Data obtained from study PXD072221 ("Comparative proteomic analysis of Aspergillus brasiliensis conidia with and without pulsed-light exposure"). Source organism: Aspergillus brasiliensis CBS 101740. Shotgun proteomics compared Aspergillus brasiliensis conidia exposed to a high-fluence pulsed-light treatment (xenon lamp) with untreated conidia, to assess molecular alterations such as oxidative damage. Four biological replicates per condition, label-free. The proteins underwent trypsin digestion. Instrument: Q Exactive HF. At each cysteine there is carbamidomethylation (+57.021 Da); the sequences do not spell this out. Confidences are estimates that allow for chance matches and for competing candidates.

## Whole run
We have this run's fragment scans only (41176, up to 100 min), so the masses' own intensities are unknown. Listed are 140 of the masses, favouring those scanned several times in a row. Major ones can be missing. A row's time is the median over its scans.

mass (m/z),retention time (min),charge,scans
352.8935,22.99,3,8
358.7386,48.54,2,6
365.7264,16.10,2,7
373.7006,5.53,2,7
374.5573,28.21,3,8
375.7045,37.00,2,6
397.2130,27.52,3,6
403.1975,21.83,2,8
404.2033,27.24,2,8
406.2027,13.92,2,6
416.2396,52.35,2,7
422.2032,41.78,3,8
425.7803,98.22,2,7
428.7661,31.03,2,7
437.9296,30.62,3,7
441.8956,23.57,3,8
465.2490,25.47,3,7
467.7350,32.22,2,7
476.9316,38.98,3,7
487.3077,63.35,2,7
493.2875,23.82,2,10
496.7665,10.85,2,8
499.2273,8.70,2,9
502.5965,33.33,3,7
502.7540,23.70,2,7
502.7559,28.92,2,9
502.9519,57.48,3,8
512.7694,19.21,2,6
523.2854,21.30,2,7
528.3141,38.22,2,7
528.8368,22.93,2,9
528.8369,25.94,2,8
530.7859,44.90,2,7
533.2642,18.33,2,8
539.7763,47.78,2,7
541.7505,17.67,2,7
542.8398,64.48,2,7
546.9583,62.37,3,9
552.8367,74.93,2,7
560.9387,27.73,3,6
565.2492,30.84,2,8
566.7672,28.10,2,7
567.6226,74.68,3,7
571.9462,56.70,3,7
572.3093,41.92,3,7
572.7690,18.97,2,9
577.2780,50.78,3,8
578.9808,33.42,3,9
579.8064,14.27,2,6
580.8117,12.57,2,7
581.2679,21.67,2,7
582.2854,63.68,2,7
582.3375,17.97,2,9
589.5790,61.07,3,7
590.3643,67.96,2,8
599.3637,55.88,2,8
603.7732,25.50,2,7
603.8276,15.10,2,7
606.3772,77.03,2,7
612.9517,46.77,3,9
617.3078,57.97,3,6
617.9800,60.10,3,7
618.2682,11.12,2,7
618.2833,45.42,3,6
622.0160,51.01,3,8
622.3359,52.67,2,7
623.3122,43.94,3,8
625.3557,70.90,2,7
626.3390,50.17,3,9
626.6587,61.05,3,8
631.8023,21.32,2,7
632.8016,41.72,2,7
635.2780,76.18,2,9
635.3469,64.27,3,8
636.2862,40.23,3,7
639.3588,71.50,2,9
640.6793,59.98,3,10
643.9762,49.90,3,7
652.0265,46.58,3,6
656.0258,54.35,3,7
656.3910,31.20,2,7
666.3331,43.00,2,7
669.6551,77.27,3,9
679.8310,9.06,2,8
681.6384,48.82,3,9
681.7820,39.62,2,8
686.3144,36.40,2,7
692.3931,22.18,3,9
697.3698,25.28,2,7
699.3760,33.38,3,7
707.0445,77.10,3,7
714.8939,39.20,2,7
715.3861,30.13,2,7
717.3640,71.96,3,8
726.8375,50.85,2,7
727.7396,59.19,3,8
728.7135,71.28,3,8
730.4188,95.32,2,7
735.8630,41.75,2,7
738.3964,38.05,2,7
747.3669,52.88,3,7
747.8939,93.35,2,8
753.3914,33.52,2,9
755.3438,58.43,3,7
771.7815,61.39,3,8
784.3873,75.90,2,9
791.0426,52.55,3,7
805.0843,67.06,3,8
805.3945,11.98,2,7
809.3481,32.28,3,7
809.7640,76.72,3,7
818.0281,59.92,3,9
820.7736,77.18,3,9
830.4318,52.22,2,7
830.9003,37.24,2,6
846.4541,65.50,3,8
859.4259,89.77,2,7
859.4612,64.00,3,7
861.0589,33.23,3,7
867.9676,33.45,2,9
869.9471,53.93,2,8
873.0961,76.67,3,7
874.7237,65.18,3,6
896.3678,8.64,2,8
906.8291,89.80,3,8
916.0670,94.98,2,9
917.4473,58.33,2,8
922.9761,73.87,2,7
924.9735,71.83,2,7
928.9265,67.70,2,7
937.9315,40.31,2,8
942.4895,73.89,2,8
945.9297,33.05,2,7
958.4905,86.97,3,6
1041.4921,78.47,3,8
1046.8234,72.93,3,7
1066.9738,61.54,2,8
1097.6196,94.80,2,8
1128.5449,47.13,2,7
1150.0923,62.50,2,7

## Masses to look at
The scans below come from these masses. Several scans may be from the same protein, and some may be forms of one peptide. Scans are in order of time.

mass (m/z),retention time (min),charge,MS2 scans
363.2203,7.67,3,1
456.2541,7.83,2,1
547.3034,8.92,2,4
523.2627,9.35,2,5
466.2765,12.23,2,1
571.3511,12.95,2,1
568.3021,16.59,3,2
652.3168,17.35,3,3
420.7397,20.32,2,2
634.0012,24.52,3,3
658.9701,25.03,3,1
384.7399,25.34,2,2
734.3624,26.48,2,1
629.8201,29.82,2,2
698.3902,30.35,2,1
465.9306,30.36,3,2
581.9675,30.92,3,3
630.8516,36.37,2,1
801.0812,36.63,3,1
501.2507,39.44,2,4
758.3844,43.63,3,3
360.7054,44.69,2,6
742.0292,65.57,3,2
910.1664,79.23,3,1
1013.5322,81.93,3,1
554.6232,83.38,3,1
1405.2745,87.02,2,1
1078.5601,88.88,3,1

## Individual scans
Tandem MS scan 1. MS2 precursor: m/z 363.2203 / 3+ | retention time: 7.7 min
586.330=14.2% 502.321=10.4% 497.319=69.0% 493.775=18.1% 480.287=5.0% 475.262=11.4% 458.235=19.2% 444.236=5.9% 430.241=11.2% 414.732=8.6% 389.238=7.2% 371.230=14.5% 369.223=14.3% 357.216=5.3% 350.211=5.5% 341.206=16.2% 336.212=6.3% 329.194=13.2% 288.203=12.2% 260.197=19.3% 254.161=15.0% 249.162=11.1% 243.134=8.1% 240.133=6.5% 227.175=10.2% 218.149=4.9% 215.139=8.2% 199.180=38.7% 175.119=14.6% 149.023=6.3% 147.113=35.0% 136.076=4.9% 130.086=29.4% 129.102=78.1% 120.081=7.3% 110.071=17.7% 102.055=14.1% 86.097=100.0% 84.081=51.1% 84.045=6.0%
Proposed peptides: {"RATEKIELK": "very strong, 99%"}
Protein: Large ribosomal subunit protein uL3 (ASPBRDRAFT_192519, A0A1L9UXM0)
Explained peaks: 147.113 [y1], 260.197 [y2], 389.238 [y3], 502.321 [y4], 329.194 [b3], 458.235 [b4], 586.330 [b5], 350.211 [b6++], 414.732 [b7++], 129.102 [y1-H2O], 130.086 [y1-NH3], 371.230 [y3-H2O], 341.206 [b6-H2O++], 430.241 [a4], 357.216 [prec-H2O+++], 84.045 [immonium E-H2O], 84.081 [immonium K-NH3], 86.097 [immonium L/I], 102.055 [immonium E]

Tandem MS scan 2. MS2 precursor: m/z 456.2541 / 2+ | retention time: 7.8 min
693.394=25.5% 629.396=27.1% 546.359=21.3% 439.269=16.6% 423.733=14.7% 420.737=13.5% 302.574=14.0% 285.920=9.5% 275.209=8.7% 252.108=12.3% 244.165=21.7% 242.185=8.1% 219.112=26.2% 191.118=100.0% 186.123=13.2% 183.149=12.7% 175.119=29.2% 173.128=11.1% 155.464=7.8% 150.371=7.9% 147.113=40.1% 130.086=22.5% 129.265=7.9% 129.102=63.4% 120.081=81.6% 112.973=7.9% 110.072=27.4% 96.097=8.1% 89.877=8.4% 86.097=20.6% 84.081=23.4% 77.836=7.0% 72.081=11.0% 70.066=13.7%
Proposed peptides: {"AFM(+15.99)GTLKK": "very strong, 99%"}
Protein: Large ribosomal subunit protein uL3 (ASPBRDRAFT_192519, A0A1L9UXM0)
Explained peaks: 147.113 [y1], 275.209 [y2], 546.359 [y5], 693.394 [y6], 420.737 [y7++], 219.112 [b2], 129.102 [y1-H2O], 130.086 [y1-NH3], 629.396 [y6-CH4SO], 191.118 [a2], 242.185 [internal LK], 84.081 [immonium K-NH3], 86.097 [immonium L/I], 120.081 [immonium F]

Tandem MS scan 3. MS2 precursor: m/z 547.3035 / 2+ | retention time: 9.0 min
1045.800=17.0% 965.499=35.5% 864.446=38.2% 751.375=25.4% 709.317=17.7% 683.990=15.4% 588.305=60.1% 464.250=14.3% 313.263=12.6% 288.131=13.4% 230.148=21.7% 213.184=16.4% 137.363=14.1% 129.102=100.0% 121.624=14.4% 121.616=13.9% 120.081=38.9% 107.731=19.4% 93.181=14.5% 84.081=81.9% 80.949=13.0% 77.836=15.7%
Proposed peptides: {"KTLYPQTSR": "very strong, 99%"}
Protein: Large ribosomal subunit protein uL3 (ASPBRDRAFT_192519, A0A1L9UXM0)
Explained peaks: 588.305 [y5], 751.375 [y6], 864.446 [y7], 965.499 [y8], 230.148 [b2], 84.081 [immonium K-NH3]

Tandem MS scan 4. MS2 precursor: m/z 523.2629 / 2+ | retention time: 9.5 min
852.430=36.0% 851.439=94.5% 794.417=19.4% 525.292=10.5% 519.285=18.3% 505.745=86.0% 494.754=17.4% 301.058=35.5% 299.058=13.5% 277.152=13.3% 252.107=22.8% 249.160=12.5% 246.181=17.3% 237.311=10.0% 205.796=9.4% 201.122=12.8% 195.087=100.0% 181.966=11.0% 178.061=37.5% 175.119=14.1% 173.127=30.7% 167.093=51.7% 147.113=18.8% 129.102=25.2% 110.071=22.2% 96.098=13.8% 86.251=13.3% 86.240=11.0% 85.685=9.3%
Proposed peptides: {"GHGFQGVTSR": "very strong, 99%"}
Protein: Large ribosomal subunit protein uL3 (ASPBRDRAFT_192519, A0A1L9UXM0)
Explained peaks: 175.119 [y1], 519.285 [y5], 794.417 [y7], 851.439 [y8], 494.754 [y9++], 195.087 [b2], 252.107 [b3], 167.093 [a2], 173.127 [internal VT-CO], 201.122 [internal VT], 110.071 [immonium H]

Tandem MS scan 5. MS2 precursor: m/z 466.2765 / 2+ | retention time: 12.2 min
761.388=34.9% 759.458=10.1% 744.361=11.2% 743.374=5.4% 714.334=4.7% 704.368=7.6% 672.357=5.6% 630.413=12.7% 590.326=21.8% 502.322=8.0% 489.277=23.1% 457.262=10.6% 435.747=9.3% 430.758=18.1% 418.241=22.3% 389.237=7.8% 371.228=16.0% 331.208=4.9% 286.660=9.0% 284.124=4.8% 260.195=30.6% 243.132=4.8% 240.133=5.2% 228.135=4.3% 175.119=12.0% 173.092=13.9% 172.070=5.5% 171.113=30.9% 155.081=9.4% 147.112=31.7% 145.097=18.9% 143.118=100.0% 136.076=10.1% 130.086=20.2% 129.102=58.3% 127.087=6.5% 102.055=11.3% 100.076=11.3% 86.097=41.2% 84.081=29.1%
Compared with scan 1, the neutral mass is about 156.10 Da lighter. Recurring here: that scan's y1, y2, y3 and y4. Moved by the same mass: that scan's b3 to 173.092 (b2 here).
Proposed peptides: {"ATEKIELK": "very strong, 99%"}
Protein: Large ribosomal subunit protein uL3 (ASPBRDRAFT_192519, A0A1L9UXM0)
Explained peaks: 147.112 [y1], 260.195 [y2], 389.237 [y3], 502.322 [y4], 630.413 [y5], 759.458 [y6], 430.758 [y7++], 173.092 [b2], 672.357 [b6], 129.102 [y1-H2O], 130.086 [y1-NH3], 371.228 [y3-H2O], 155.081 [b2-H2O], 284.124 [b3-H2O], 145.097 [a2], 84.081 [immonium K-NH3], 86.097 [immonium L/I], 102.055 [immonium E]
Likely also present: GLGNTASGVR/2 at m/z 466.25, with 171.113 [b2], 175.119 [y1], 228.135 [b3], 331.208 [y3], 418.241 [y4], 489.277 [y5], 590.326 [y6], 704.368 [y7], 761.388 [y8]

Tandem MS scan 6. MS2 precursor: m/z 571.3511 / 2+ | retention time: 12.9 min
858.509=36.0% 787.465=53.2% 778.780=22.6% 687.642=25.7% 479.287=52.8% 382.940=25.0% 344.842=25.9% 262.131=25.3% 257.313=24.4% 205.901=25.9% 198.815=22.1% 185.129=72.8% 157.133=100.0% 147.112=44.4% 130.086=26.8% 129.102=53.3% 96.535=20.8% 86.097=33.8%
Proposed peptides: {"AIVAGKEQVVK": "strong, 90%"}
Protein: Cupin type-2 domain-containing protein (ASPBRDRAFT_40727, A0A1L9UN04)
Explained peaks: 147.112 [y1], 787.465 [y7], 858.509 [y8], 479.287 [y9++], 185.129 [b2], 129.102 [y1-H2O], 130.086 [y1-NH3], 157.133 [a2], 86.097 [immonium L/I]

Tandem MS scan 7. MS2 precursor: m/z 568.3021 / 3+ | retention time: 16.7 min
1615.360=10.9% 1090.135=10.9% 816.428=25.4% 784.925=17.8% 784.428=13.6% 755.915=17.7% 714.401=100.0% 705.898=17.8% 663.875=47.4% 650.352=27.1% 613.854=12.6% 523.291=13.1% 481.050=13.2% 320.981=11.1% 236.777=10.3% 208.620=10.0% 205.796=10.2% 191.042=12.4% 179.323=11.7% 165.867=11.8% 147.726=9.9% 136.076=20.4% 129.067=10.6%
Proposed peptides: {"AGM(+15.99)TTVVRDLDRPGAK": "strong, 90%"}
Protein: Large ribosomal subunit protein uL3 (ASPBRDRAFT_192519, A0A1L9UXM0)
Explained peaks: 663.875 [y12++], 714.401 [y13++], 816.428 [y15++], 129.067 [b2], 705.898 [y13-NH3++], 784.428 [y15-CH4SO++], 784.925 [y15-CH4SO++ 13C]

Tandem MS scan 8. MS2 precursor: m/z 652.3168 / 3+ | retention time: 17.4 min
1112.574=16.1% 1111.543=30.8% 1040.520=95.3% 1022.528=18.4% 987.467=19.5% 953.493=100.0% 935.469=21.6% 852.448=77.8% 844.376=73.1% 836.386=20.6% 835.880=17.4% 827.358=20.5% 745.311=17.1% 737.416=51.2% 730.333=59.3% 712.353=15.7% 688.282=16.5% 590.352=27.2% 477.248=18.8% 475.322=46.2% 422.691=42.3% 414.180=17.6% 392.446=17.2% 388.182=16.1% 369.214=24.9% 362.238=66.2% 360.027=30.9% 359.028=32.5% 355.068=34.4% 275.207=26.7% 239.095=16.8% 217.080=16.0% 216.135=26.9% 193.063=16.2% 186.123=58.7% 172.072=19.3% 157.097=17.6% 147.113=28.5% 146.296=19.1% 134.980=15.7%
Proposed peptides: {"VGKGSDEGNASTDFDISKK": "very strong, 99%"}
Protein: Large ribosomal subunit protein uL3 (ASPBRDRAFT_192519, A0A1L9UXM0)
Explained peaks: 147.113 [y1], 275.207 [y2], 362.238 [y3], 475.322 [y4], 590.352 [y5], 737.416 [y6], 369.214 [y6++], 852.448 [y7], 953.493 [y8], 477.248 [y8++], 1040.520 [y9], 1111.543 [y10], 835.880 [y16++], 157.097 [b2], 730.333 [b8], 844.376 [b9], 422.691 [b9++], 935.469 [y8-H2O], 1022.528 [y9-H2O], 827.358 [b9-NH3], 414.180 [b9-NH3++], 172.072 [internal GN], 186.123 [internal GK], 216.135 [internal SK], 217.080 [internal TD], 388.182 [internal KGSD], 836.386 [y16++ 13C]

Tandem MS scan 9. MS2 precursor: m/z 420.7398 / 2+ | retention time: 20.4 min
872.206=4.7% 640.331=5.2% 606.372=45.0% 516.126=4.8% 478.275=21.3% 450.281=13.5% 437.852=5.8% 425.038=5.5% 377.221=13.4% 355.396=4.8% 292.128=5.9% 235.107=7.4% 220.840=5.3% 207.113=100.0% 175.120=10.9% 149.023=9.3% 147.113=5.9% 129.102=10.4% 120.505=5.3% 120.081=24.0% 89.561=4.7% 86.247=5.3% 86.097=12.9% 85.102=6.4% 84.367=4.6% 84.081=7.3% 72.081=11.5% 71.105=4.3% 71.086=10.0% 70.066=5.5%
Proposed peptides: {"SFGVFRK": "strong, 95%"}
Protein: Cupin type-2 domain-containing protein (ASPBRDRAFT_40727, A0A1L9UN04)
Explained peaks: 147.113 [y1], 450.281 [y3], 606.372 [y5], 377.221 [y6++], 235.107 [b2], 292.128 [b3], 129.102 [y1-H2O], 207.113 [a2], 72.081 [immonium V], 84.081 [immonium K-NH3], 120.081 [immonium F]

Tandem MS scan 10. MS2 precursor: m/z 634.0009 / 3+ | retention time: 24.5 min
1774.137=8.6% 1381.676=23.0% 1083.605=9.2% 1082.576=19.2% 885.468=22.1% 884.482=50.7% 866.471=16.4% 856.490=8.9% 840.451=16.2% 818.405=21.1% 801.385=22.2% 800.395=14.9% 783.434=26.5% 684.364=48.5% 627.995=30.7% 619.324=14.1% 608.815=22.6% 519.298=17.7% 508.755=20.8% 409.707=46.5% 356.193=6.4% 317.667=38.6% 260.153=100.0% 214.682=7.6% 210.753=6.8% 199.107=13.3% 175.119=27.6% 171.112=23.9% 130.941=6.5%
Proposed peptides: {"IGRIEDVTPTPSDSTRR": "very strong, 99%"}
Protein: 40S ribosomal protein S14 (ASPBRDRAFT_38605, A0A1L9UWW5)
Explained peaks: 175.119 [y1], 519.298 [y4], 260.153 [y4++], 317.667 [y5++], 818.405 [y7], 409.707 [y7++], 508.755 [y9++], 608.815 [y11++], 171.112 [b2], 684.364 [b6], 783.434 [b7], 884.482 [b8], 1082.576 [b10], 1381.676 [b13], 800.395 [y7-H2O], 801.385 [y7-NH3], 866.471 [b8-H2O], 856.490 [a8], 627.995 [prec-H2O+++], 199.107 [internal TP]

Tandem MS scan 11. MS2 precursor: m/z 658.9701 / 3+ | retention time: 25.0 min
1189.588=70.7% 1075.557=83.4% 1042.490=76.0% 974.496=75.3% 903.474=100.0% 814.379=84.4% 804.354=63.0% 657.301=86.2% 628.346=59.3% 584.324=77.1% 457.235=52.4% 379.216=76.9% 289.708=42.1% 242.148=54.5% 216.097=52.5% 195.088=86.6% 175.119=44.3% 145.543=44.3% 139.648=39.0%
Proposed peptides: {"HGYIGEFEEVDDHRSGK": "strong, 90%"}
Protein: 40S ribosomal protein S22 (ASPBRDRAFT_72679, A0A1L9URM4)
Explained peaks: 584.324 [y5], 814.379 [y7], 457.235 [y8++], 1042.490 [y9], 195.088 [b2], 657.301 [b6], 804.354 [b7]

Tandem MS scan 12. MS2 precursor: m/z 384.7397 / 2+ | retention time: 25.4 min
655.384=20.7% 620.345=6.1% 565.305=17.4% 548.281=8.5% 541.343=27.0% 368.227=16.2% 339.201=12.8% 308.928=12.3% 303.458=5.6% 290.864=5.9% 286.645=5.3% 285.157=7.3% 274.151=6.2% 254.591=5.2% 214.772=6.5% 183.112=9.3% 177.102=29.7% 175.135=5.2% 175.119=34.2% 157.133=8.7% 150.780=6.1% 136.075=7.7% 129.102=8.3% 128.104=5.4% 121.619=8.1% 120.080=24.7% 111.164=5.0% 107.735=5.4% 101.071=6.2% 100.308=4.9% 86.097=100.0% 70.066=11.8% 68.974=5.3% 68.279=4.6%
Proposed peptides: {"INGVPLR": "moderate, 65%"}
Protein: 60S ribosomal protein L6 (ASPBRDRAFT_64478, A0A1L9UQ94), if the peptide is right
Explained peaks: 175.119 [y1], 541.343 [y5], 655.384 [y6], 285.157 [b3], 368.227 [y3-NH3], 70.066 [immonium P], 86.097 [immonium L/I]

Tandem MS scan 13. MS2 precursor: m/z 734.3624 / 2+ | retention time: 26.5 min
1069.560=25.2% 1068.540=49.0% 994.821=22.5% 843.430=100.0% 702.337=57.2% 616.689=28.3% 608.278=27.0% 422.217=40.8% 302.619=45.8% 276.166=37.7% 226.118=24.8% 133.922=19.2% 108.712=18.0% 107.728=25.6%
Proposed peptides: {"GVENPGAPGGQLDTR": "weak, 60%"}
Protein: SAC domain-containing protein (ASPBRDRAFT_55882, A0A1L9UHU8), if the peptide is right
Explained peaks: 276.166 [y2], 843.430 [y8], 422.217 [y8++], 1068.540 [y11], 608.278 [b7-NH3], 226.118 [internal PGA]

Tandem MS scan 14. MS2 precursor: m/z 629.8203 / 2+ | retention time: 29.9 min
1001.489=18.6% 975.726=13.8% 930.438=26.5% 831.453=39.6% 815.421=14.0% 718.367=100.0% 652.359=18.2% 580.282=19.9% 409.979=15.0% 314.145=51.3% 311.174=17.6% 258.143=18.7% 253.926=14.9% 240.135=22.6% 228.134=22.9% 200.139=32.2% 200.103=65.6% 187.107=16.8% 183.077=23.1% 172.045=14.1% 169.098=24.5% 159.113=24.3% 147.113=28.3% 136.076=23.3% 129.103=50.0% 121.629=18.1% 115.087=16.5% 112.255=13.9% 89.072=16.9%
Proposed peptides: {"VSAADYFTKEK": "very strong, 99%"}
Protein: 60S ribosomal protein L6 (ASPBRDRAFT_64478, A0A1L9UQ94)
Explained peaks: 147.113 [y1], 652.359 [y5], 815.421 [y6], 930.438 [y7], 1001.489 [y8], 580.282 [y10++], 187.107 [b2], 258.143 [b3], 129.103 [y1-H2O], 169.098 [b2-H2O], 240.135 [b3-H2O], 311.174 [b4-H2O], 159.113 [a2], 136.076 [immonium Y]

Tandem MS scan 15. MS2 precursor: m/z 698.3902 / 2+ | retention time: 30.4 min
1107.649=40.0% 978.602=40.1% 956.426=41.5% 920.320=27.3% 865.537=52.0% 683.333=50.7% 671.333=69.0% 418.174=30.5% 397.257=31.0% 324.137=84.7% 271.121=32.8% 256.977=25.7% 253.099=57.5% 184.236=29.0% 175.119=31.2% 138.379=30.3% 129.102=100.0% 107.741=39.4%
Proposed peptides: {"CKELGINALHIK": "strong, 90%"}
Protein: 40S ribosomal protein S14 (ASPBRDRAFT_38605, A0A1L9UWW5)
Explained peaks: 397.257 [y3], 865.537 [y8], 978.602 [y9], 1107.649 [y10], 418.174 [b3], 129.102 [y1-H2O], 271.121 [b2-H2O]

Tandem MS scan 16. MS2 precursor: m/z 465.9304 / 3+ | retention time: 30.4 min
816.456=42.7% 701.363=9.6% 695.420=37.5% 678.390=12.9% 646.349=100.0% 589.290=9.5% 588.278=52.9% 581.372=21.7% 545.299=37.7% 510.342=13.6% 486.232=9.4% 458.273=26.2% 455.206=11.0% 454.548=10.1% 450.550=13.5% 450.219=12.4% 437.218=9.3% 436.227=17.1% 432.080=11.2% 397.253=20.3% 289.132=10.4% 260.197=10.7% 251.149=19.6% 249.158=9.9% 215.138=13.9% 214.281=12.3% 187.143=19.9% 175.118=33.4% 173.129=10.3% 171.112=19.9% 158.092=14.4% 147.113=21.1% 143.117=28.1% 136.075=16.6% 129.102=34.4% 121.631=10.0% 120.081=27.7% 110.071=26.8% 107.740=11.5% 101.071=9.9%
Proposed peptides: {"CKELGINALHIK": "very strong, 99%"}
Protein: 40S ribosomal protein S14 (ASPBRDRAFT_38605, A0A1L9UWW5)
Explained peaks: 147.113 [y1], 260.197 [y2], 397.253 [y3], 510.342 [y4], 581.372 [y5], 695.420 [y6], 289.132 [b2], 588.278 [b5], 701.363 [b6], 129.102 [y1-H2O], 678.390 [y6-NH3], 436.227 [internal NALH], 110.071 [immonium H]

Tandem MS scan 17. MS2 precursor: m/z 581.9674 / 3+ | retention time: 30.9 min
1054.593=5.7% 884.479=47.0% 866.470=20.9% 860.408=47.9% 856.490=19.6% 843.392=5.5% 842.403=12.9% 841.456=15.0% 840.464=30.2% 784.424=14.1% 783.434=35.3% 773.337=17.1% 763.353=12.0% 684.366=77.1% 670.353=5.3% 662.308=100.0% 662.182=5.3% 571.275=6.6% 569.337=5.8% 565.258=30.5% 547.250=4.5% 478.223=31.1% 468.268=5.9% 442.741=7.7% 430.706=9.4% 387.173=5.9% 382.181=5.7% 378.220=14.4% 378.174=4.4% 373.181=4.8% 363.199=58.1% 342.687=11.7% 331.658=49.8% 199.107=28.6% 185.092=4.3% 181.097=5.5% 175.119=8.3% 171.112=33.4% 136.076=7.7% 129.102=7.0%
Relative to scan 10, this peptide measures about 156.10 Da lighter. Recurring here: that scan's b2, b6, b7, b8 and y1. Moved by the same mass, divided by the ion's charge: scan 10's y4 to 363.199 (y3 here), y7 to 662.308 (y6 here), y7++ to 331.658 (y6++ here), y9++ to 430.706 (y8++ here).
Proposed peptides: {"IGRIEDVTPTPSDSTR": "very strong, 99%"}
Protein: 40S ribosomal protein S14 (ASPBRDRAFT_38605, A0A1L9UWW5)
Explained peaks: 175.119 [y1], 363.199 [y3], 478.223 [y4], 565.258 [y5], 662.308 [y6], 331.658 [y6++], 763.353 [y7], 382.181 [y7++], 860.408 [y8], 430.706 [y8++], 171.112 [b2], 569.337 [b5], 684.366 [b6], 342.687 [b6++], 783.434 [b7], 884.479 [b8], 442.741 [b8++], 547.250 [y5-H2O], 373.181 [y7-H2O++], 842.403 [y8-H2O], 843.392 [y8-NH3], 866.470 [b8-H2O], 856.490 [a8], 181.097 [internal TP-H2O], 185.092 [internal PS], 199.107 [internal TP]

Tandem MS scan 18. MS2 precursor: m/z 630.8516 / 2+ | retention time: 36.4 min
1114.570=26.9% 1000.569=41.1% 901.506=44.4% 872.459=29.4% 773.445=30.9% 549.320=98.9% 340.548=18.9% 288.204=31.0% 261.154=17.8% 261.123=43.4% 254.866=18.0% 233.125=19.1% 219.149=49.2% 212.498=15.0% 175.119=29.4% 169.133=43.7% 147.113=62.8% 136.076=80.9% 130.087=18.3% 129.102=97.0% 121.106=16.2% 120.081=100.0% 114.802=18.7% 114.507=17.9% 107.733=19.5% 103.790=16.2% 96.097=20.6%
Proposed peptides: {"YPVQLRDLEK": "very strong, 99%"}
Protein: 40S ribosomal protein S22 (ASPBRDRAFT_72679, A0A1L9URM4)
Explained peaks: 147.113 [y1], 773.445 [y6], 901.506 [y7], 1000.569 [y8], 549.320 [y9++], 261.123 [b2], 872.459 [b7], 1114.570 [b9], 129.102 [y1-H2O], 130.087 [y1-NH3], 233.125 [a2], 136.076 [immonium Y]

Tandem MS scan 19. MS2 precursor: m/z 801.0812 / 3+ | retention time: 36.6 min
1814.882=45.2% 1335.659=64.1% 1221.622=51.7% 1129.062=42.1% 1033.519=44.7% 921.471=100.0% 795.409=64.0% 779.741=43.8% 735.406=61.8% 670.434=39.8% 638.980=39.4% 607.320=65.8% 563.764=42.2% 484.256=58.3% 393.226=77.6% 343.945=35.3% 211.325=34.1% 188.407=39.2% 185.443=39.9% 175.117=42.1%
Proposed peptides: {"KAHLM(+15.99)EIQVNGGSVADKVDFAR": "strong, 90%"}
Protein: Large ribosomal subunit protein uL3 (ASPBRDRAFT_192519, A0A1L9UXM0)
Explained peaks: 175.117 [y1], 393.226 [y3], 607.320 [y5], 735.406 [y6], 921.471 [y8], 1221.622 [y12], 1335.659 [y13], 484.256 [b8++], 779.741 [prec-CH4SO+++], 795.409 [prec-NH3+++]

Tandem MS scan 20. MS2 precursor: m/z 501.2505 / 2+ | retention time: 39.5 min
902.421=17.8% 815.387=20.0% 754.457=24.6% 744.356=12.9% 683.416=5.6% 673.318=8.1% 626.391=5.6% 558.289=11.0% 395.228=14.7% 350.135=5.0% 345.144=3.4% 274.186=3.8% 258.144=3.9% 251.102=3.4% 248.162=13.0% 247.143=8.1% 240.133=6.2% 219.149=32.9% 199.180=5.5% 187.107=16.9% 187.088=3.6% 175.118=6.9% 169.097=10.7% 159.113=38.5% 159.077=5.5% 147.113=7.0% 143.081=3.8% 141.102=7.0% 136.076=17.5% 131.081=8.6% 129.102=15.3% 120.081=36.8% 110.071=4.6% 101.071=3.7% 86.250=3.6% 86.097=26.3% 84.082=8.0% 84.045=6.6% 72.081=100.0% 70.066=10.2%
Compared with scan 14, this peptide measures about 257.14 Da lighter. The peaks in common include that scan's b2, b3 and y1. Shifted by that mass: scan 14's y5 to 395.228 (y3 here), y6 to 558.289 (y4 here), y8 to 744.356 (y6 here).
Proposed peptides: {"VSAADYFTK": "very strong, 99%"}
Protein: 60S ribosomal protein L6 (ASPBRDRAFT_64478, A0A1L9UQ94)
Explained peaks: 147.113 [y1], 248.162 [y2], 395.228 [y3], 558.289 [y4], 673.318 [y5], 744.356 [y6], 815.387 [y7], 902.421 [y8], 187.107 [b2], 258.144 [b3], 129.102 [y1-H2O], 169.097 [b2-H2O], 240.133 [b3-H2O], 159.113 [a2], 131.081 [internal SA-CO], 143.081 [internal AA], 159.077 [internal SA], 350.135 [internal ADY], 72.081 [immonium V], 84.082 [immonium K-NH3], 120.081 [immonium F], 136.076 [immonium Y]

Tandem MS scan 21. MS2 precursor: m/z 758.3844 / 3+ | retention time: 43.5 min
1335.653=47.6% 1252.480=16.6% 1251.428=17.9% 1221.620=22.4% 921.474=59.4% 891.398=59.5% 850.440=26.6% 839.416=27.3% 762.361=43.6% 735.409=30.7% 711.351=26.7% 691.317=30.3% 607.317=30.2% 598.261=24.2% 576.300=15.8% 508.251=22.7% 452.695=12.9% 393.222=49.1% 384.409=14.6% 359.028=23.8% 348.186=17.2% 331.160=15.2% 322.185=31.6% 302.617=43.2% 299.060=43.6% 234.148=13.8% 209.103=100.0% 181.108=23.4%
Relative to scan 19, this peptide measures about 128.09 Da lighter. Recurring here: that scan's y3, y5, y6, y8, y12 and y13.
Proposed peptides: {"AHLM(+15.99)EIQVNGGSVADKVDFAR": "very strong, 99%"}
Protein: Large ribosomal subunit protein uL3 (ASPBRDRAFT_192519, A0A1L9UXM0)
Explained peaks: 393.222 [y3], 508.251 [y4], 607.317 [y5], 735.409 [y6], 850.440 [y7], 921.474 [y8], 1221.620 [y12], 1335.653 [y13], 209.103 [b2], 322.185 [b3], 598.261 [b5], 711.351 [b6], 839.416 [b7], 181.108 [a2]

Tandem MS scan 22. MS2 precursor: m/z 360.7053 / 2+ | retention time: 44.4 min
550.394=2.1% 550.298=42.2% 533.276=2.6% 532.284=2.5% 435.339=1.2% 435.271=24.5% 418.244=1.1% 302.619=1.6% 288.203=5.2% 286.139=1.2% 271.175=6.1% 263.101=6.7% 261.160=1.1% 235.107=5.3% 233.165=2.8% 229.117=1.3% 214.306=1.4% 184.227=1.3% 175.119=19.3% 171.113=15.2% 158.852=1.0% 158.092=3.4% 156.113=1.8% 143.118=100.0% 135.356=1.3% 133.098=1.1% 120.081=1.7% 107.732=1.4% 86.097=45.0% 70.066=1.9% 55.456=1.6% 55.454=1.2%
Proposed peptides: unidentified

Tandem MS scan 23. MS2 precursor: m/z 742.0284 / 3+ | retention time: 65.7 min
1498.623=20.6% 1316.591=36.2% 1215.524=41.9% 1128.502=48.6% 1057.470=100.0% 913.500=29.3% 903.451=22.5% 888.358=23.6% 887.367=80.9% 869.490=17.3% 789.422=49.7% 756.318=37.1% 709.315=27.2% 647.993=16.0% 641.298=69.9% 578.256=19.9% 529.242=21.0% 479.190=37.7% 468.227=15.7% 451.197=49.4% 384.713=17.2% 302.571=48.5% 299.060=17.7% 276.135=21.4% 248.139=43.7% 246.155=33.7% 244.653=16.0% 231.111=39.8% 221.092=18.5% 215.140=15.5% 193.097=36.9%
Proposed peptides: {"QFGYVVLTTSAGIMDHEEAR": "very strong, 99%"}
Protein: 40S ribosomal protein S22 (ASPBRDRAFT_72679, A0A1L9URM4)
Explained peaks: 246.155 [y2], 641.298 [y5], 756.318 [y6], 887.367 [y7], 1057.470 [y9], 529.242 [y9++], 1128.502 [y10], 1215.524 [y11], 1316.591 [y12], 709.315 [y13++], 276.135 [b2], 479.190 [b4-NH3], 578.256 [b5-NH3], 789.422 [b7-H2O], 248.139 [a2], 193.097 [internal GY-CO], 215.140 [internal LT], 221.092 [internal GY]

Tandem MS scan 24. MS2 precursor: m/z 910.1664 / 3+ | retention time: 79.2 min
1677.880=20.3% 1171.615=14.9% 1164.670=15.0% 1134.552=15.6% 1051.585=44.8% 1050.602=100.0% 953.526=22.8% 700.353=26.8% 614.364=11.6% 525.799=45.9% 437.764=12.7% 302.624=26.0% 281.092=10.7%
Proposed peptides: {"GIFPVASITHANEGGILPPLEPGTIAR selected as M+1": "weak, 60%"}
Protein: MoaB/Mog domain-containing protein (ASPBRDRAFT_200456, A0A1L9U590), if the peptide is right
Explained peaks: 614.364 [y6], 953.526 [y9], 1050.602 [y10], 525.799 [y10++], 1677.880 [b17]

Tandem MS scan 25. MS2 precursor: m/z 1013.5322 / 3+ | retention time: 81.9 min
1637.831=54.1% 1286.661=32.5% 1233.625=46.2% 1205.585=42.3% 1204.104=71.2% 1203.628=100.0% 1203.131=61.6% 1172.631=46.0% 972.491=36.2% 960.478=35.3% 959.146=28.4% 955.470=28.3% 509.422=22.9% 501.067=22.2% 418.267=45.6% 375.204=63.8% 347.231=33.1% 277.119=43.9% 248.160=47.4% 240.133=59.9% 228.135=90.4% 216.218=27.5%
Proposed peptides: {"NLFEKPIEIDSIFEKDEMIDVIAVTK selected as M+2": "strong, 90%"}
Protein: Large ribosomal subunit protein uL3 (ASPBRDRAFT_192519, A0A1L9UXM0)
Explained peaks: 248.160 [y2], 347.231 [y3], 418.267 [y4], 1233.625 [y11], 1637.831 [y14], 1203.131 [y21++], 228.135 [b2], 375.204 [b3], 1286.661 [b11], 1204.104 [b20++], 277.119 [internal FE], 1203.628 [y21++ 13C]

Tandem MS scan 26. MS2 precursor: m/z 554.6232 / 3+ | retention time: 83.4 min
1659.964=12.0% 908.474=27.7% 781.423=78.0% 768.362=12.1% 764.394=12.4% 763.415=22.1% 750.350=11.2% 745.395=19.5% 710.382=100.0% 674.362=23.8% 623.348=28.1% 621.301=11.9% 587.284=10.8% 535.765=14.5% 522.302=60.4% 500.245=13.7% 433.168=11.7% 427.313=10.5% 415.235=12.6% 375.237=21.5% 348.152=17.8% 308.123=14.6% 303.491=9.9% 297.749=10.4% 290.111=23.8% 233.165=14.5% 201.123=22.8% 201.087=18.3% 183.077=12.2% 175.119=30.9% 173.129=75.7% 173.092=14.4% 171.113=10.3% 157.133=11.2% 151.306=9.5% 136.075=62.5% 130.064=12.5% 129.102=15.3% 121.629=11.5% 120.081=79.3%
Proposed peptides: {"EAFLGSYLASTFSLR": "very strong, 99%"}
Protein: 60S ribosomal protein L6 (ASPBRDRAFT_64478, A0A1L9UQ94)
Explained peaks: 175.119 [y1], 375.237 [y3], 522.302 [y4], 623.348 [y5], 710.382 [y6], 781.423 [y7], 201.087 [b2], 348.152 [b3], 768.362 [b7], 763.415 [y7-H2O], 764.394 [y7-NH3], 183.077 [b2-H2O], 500.245 [b5-H2O], 587.284 [b6-H2O], 750.350 [b7-H2O], 173.092 [a2], 171.113 [internal LG], 173.129 [internal SL-CO], 201.123 [internal SL], 290.111 [internal GSY-H2O], 308.123 [internal GSY], 120.081 [immonium F], 136.075 [immonium Y]

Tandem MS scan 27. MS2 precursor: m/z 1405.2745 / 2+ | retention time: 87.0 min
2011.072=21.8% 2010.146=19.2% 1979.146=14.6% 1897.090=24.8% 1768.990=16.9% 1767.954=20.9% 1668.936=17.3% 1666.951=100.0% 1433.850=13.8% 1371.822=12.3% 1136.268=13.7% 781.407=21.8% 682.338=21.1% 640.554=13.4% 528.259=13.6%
Proposed peptides: {"EVVEAATVIETPPLVAVGVVGYIETPR selected as M+1": "weak, 60%"}
Protein: Large ribosomal subunit protein uL3 (ASPBRDRAFT_192519, A0A1L9UXM0), if the peptide is right
Explained peaks: 1666.951 [y16], 2010.146 [y19], 528.259 [b5], 682.338 [b7-H2O], 781.407 [b8-H2O]

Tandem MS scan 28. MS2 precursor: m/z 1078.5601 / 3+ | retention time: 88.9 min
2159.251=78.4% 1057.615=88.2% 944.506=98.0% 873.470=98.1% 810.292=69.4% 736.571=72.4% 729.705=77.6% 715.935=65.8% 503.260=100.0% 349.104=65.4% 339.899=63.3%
Proposed peptides: {"M(+15.99)LVDLSAAQDVEAGDGTTSVVVIAGSLLGAAER selected as M+2": "weak, 60%"}
Protein: T-complex protein 1 subunit delta (ASPBRDRAFT_116830, A0A1L9UVB0), if the peptide is right
Explained peaks: 503.260 [y5], 873.470 [y9], 944.506 [y10], 1057.615 [y11]

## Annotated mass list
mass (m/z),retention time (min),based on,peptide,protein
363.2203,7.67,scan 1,RATEKIELK,Large ribosomal subunit protein uL3 (A0A1L9UXM0)
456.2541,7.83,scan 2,AFM(+15.99)GTLKK,Large ribosomal subunit protein uL3 (A0A1L9UXM0)
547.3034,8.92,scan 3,KTLYPQTSR,Large ribosomal subunit protein uL3 (A0A1L9UXM0)
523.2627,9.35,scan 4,GHGFQGVTSR,Large ribosomal subunit protein uL3 (A0A1L9UXM0)
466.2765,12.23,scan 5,ATEKIELK,Large ribosomal subunit protein uL3 (A0A1L9UXM0)
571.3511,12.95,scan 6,AIVAGKEQVVK,Cupin type-2 domain-containing protein (A0A1L9UN04)
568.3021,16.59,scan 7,AGM(+15.99)TTVVRDLDRPGAK,Large ribosomal subunit protein uL3 (A0A1L9UXM0)
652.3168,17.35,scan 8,VGKGSDEGNASTDFDISKK,Large ribosomal subunit protein uL3 (A0A1L9UXM0)
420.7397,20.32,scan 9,SFGVFRK,Cupin type-2 domain-containing protein (A0A1L9UN04)
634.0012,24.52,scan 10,IGRIEDVTPTPSDSTRR,40S ribosomal protein S14 (A0A1L9UWW5)
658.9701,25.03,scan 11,HGYIGEFEEVDDHRSGK,40S ribosomal protein S22 (A0A1L9URM4)
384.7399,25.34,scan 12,INGVPLR (uncertain),"60S ribosomal protein L6 (A0A1L9UQ94), if the peptide is right"
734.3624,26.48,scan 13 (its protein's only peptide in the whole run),GVENPGAPGGQLDTR (uncertain),"SAC domain-containing protein (A0A1L9UHU8), if the peptide is right (rests on one peptide)"
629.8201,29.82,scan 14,VSAADYFTKEK,60S ribosomal protein L6 (A0A1L9UQ94)
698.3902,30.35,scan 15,CKELGINALHIK,40S ribosomal protein S14 (A0A1L9UWW5)
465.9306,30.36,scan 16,CKELGINALHIK,40S ribosomal protein S14 (A0A1L9UWW5)
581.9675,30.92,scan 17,IGRIEDVTPTPSDSTR,40S ribosomal protein S14 (A0A1L9UWW5)
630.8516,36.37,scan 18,YPVQLRDLEK,40S ribosomal protein S22 (A0A1L9URM4)
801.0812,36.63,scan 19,KAHLM(+15.99)EIQVNGGSVADKVDFAR,Large ribosomal subunit protein uL3 (A0A1L9UXM0)
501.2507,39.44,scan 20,VSAADYFTK,60S ribosomal protein L6 (A0A1L9UQ94)
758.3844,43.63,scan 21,AHLM(+15.99)EIQVNGGSVADKVDFAR,Large ribosomal subunit protein uL3 (A0A1L9UXM0)
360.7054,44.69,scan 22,unknown,-
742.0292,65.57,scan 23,QFGYVVLTTSAGIMDHEEAR,40S ribosomal protein S22 (A0A1L9URM4)
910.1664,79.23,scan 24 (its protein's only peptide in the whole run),GIFPVASITHANEGGILPPLEPGTIAR selected as M+1 (uncertain),"MoaB/Mog domain-containing protein (A0A1L9U590), if the peptide is right (rests on one peptide)"
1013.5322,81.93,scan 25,NLFEKPIEIDSIFEKDEMIDVIAVTK selected as M+2,Large ribosomal subunit protein uL3 (A0A1L9UXM0)
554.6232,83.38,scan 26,EAFLGSYLASTFSLR,60S ribosomal protein L6 (A0A1L9UQ94)
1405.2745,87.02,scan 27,EVVEAATVIETPPLVAVGVVGYIETPR selected as M+1 (uncertain),"Large ribosomal subunit protein uL3 (A0A1L9UXM0), if the peptide is right"
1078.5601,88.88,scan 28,M(+15.99)LVDLSAAQDVEAGDGTTSVVVIAGSLLGAAER selected as M+2 (uncertain),"T-complex protein 1 subunit delta (A0A1L9UVB0), if the peptide is right"

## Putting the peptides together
- Scans 1, 2, 3, 4, 5, 7, 8, 19, 21 and 25: 10 peptides of Large ribosomal subunit protein uL3 (ASPBRDRAFT_192519, A0A1L9UXM0). These scans cover residues 76-91, 201-258, 311-329, 366-383 and 404-411 of its 417 residues. Scan 27 may belong here too.
- Scans 6 and 9: 2 peptides of Cupin type-2 domain-containing protein (ASPBRDRAFT_40727, A0A1L9UN04). These scans cover residues 6-12 and 53-63 of its 140 residues.
- Scans 10, 15, 16 and 17: 3 peptides of 40S ribosomal protein S14 (ASPBRDRAFT_38605, A0A1L9UWW5). These scans cover residues 39-50 and 80-96 of its 105 residues.
- Scans 11, 18 and 23: 3 peptides of 40S ribosomal protein S22 (ASPBRDRAFT_72679, A0A1L9URM4). These scans cover residues 44-60, 79-88 and 98-117 of its 130 residues.
- Scans 14, 20 and 26: 3 peptides of 60S ribosomal protein L6 (ASPBRDRAFT_64478, A0A1L9UQ94). These scans cover residues 124-134 and 178-192 of its 202 residues. Scan 12 may belong here too.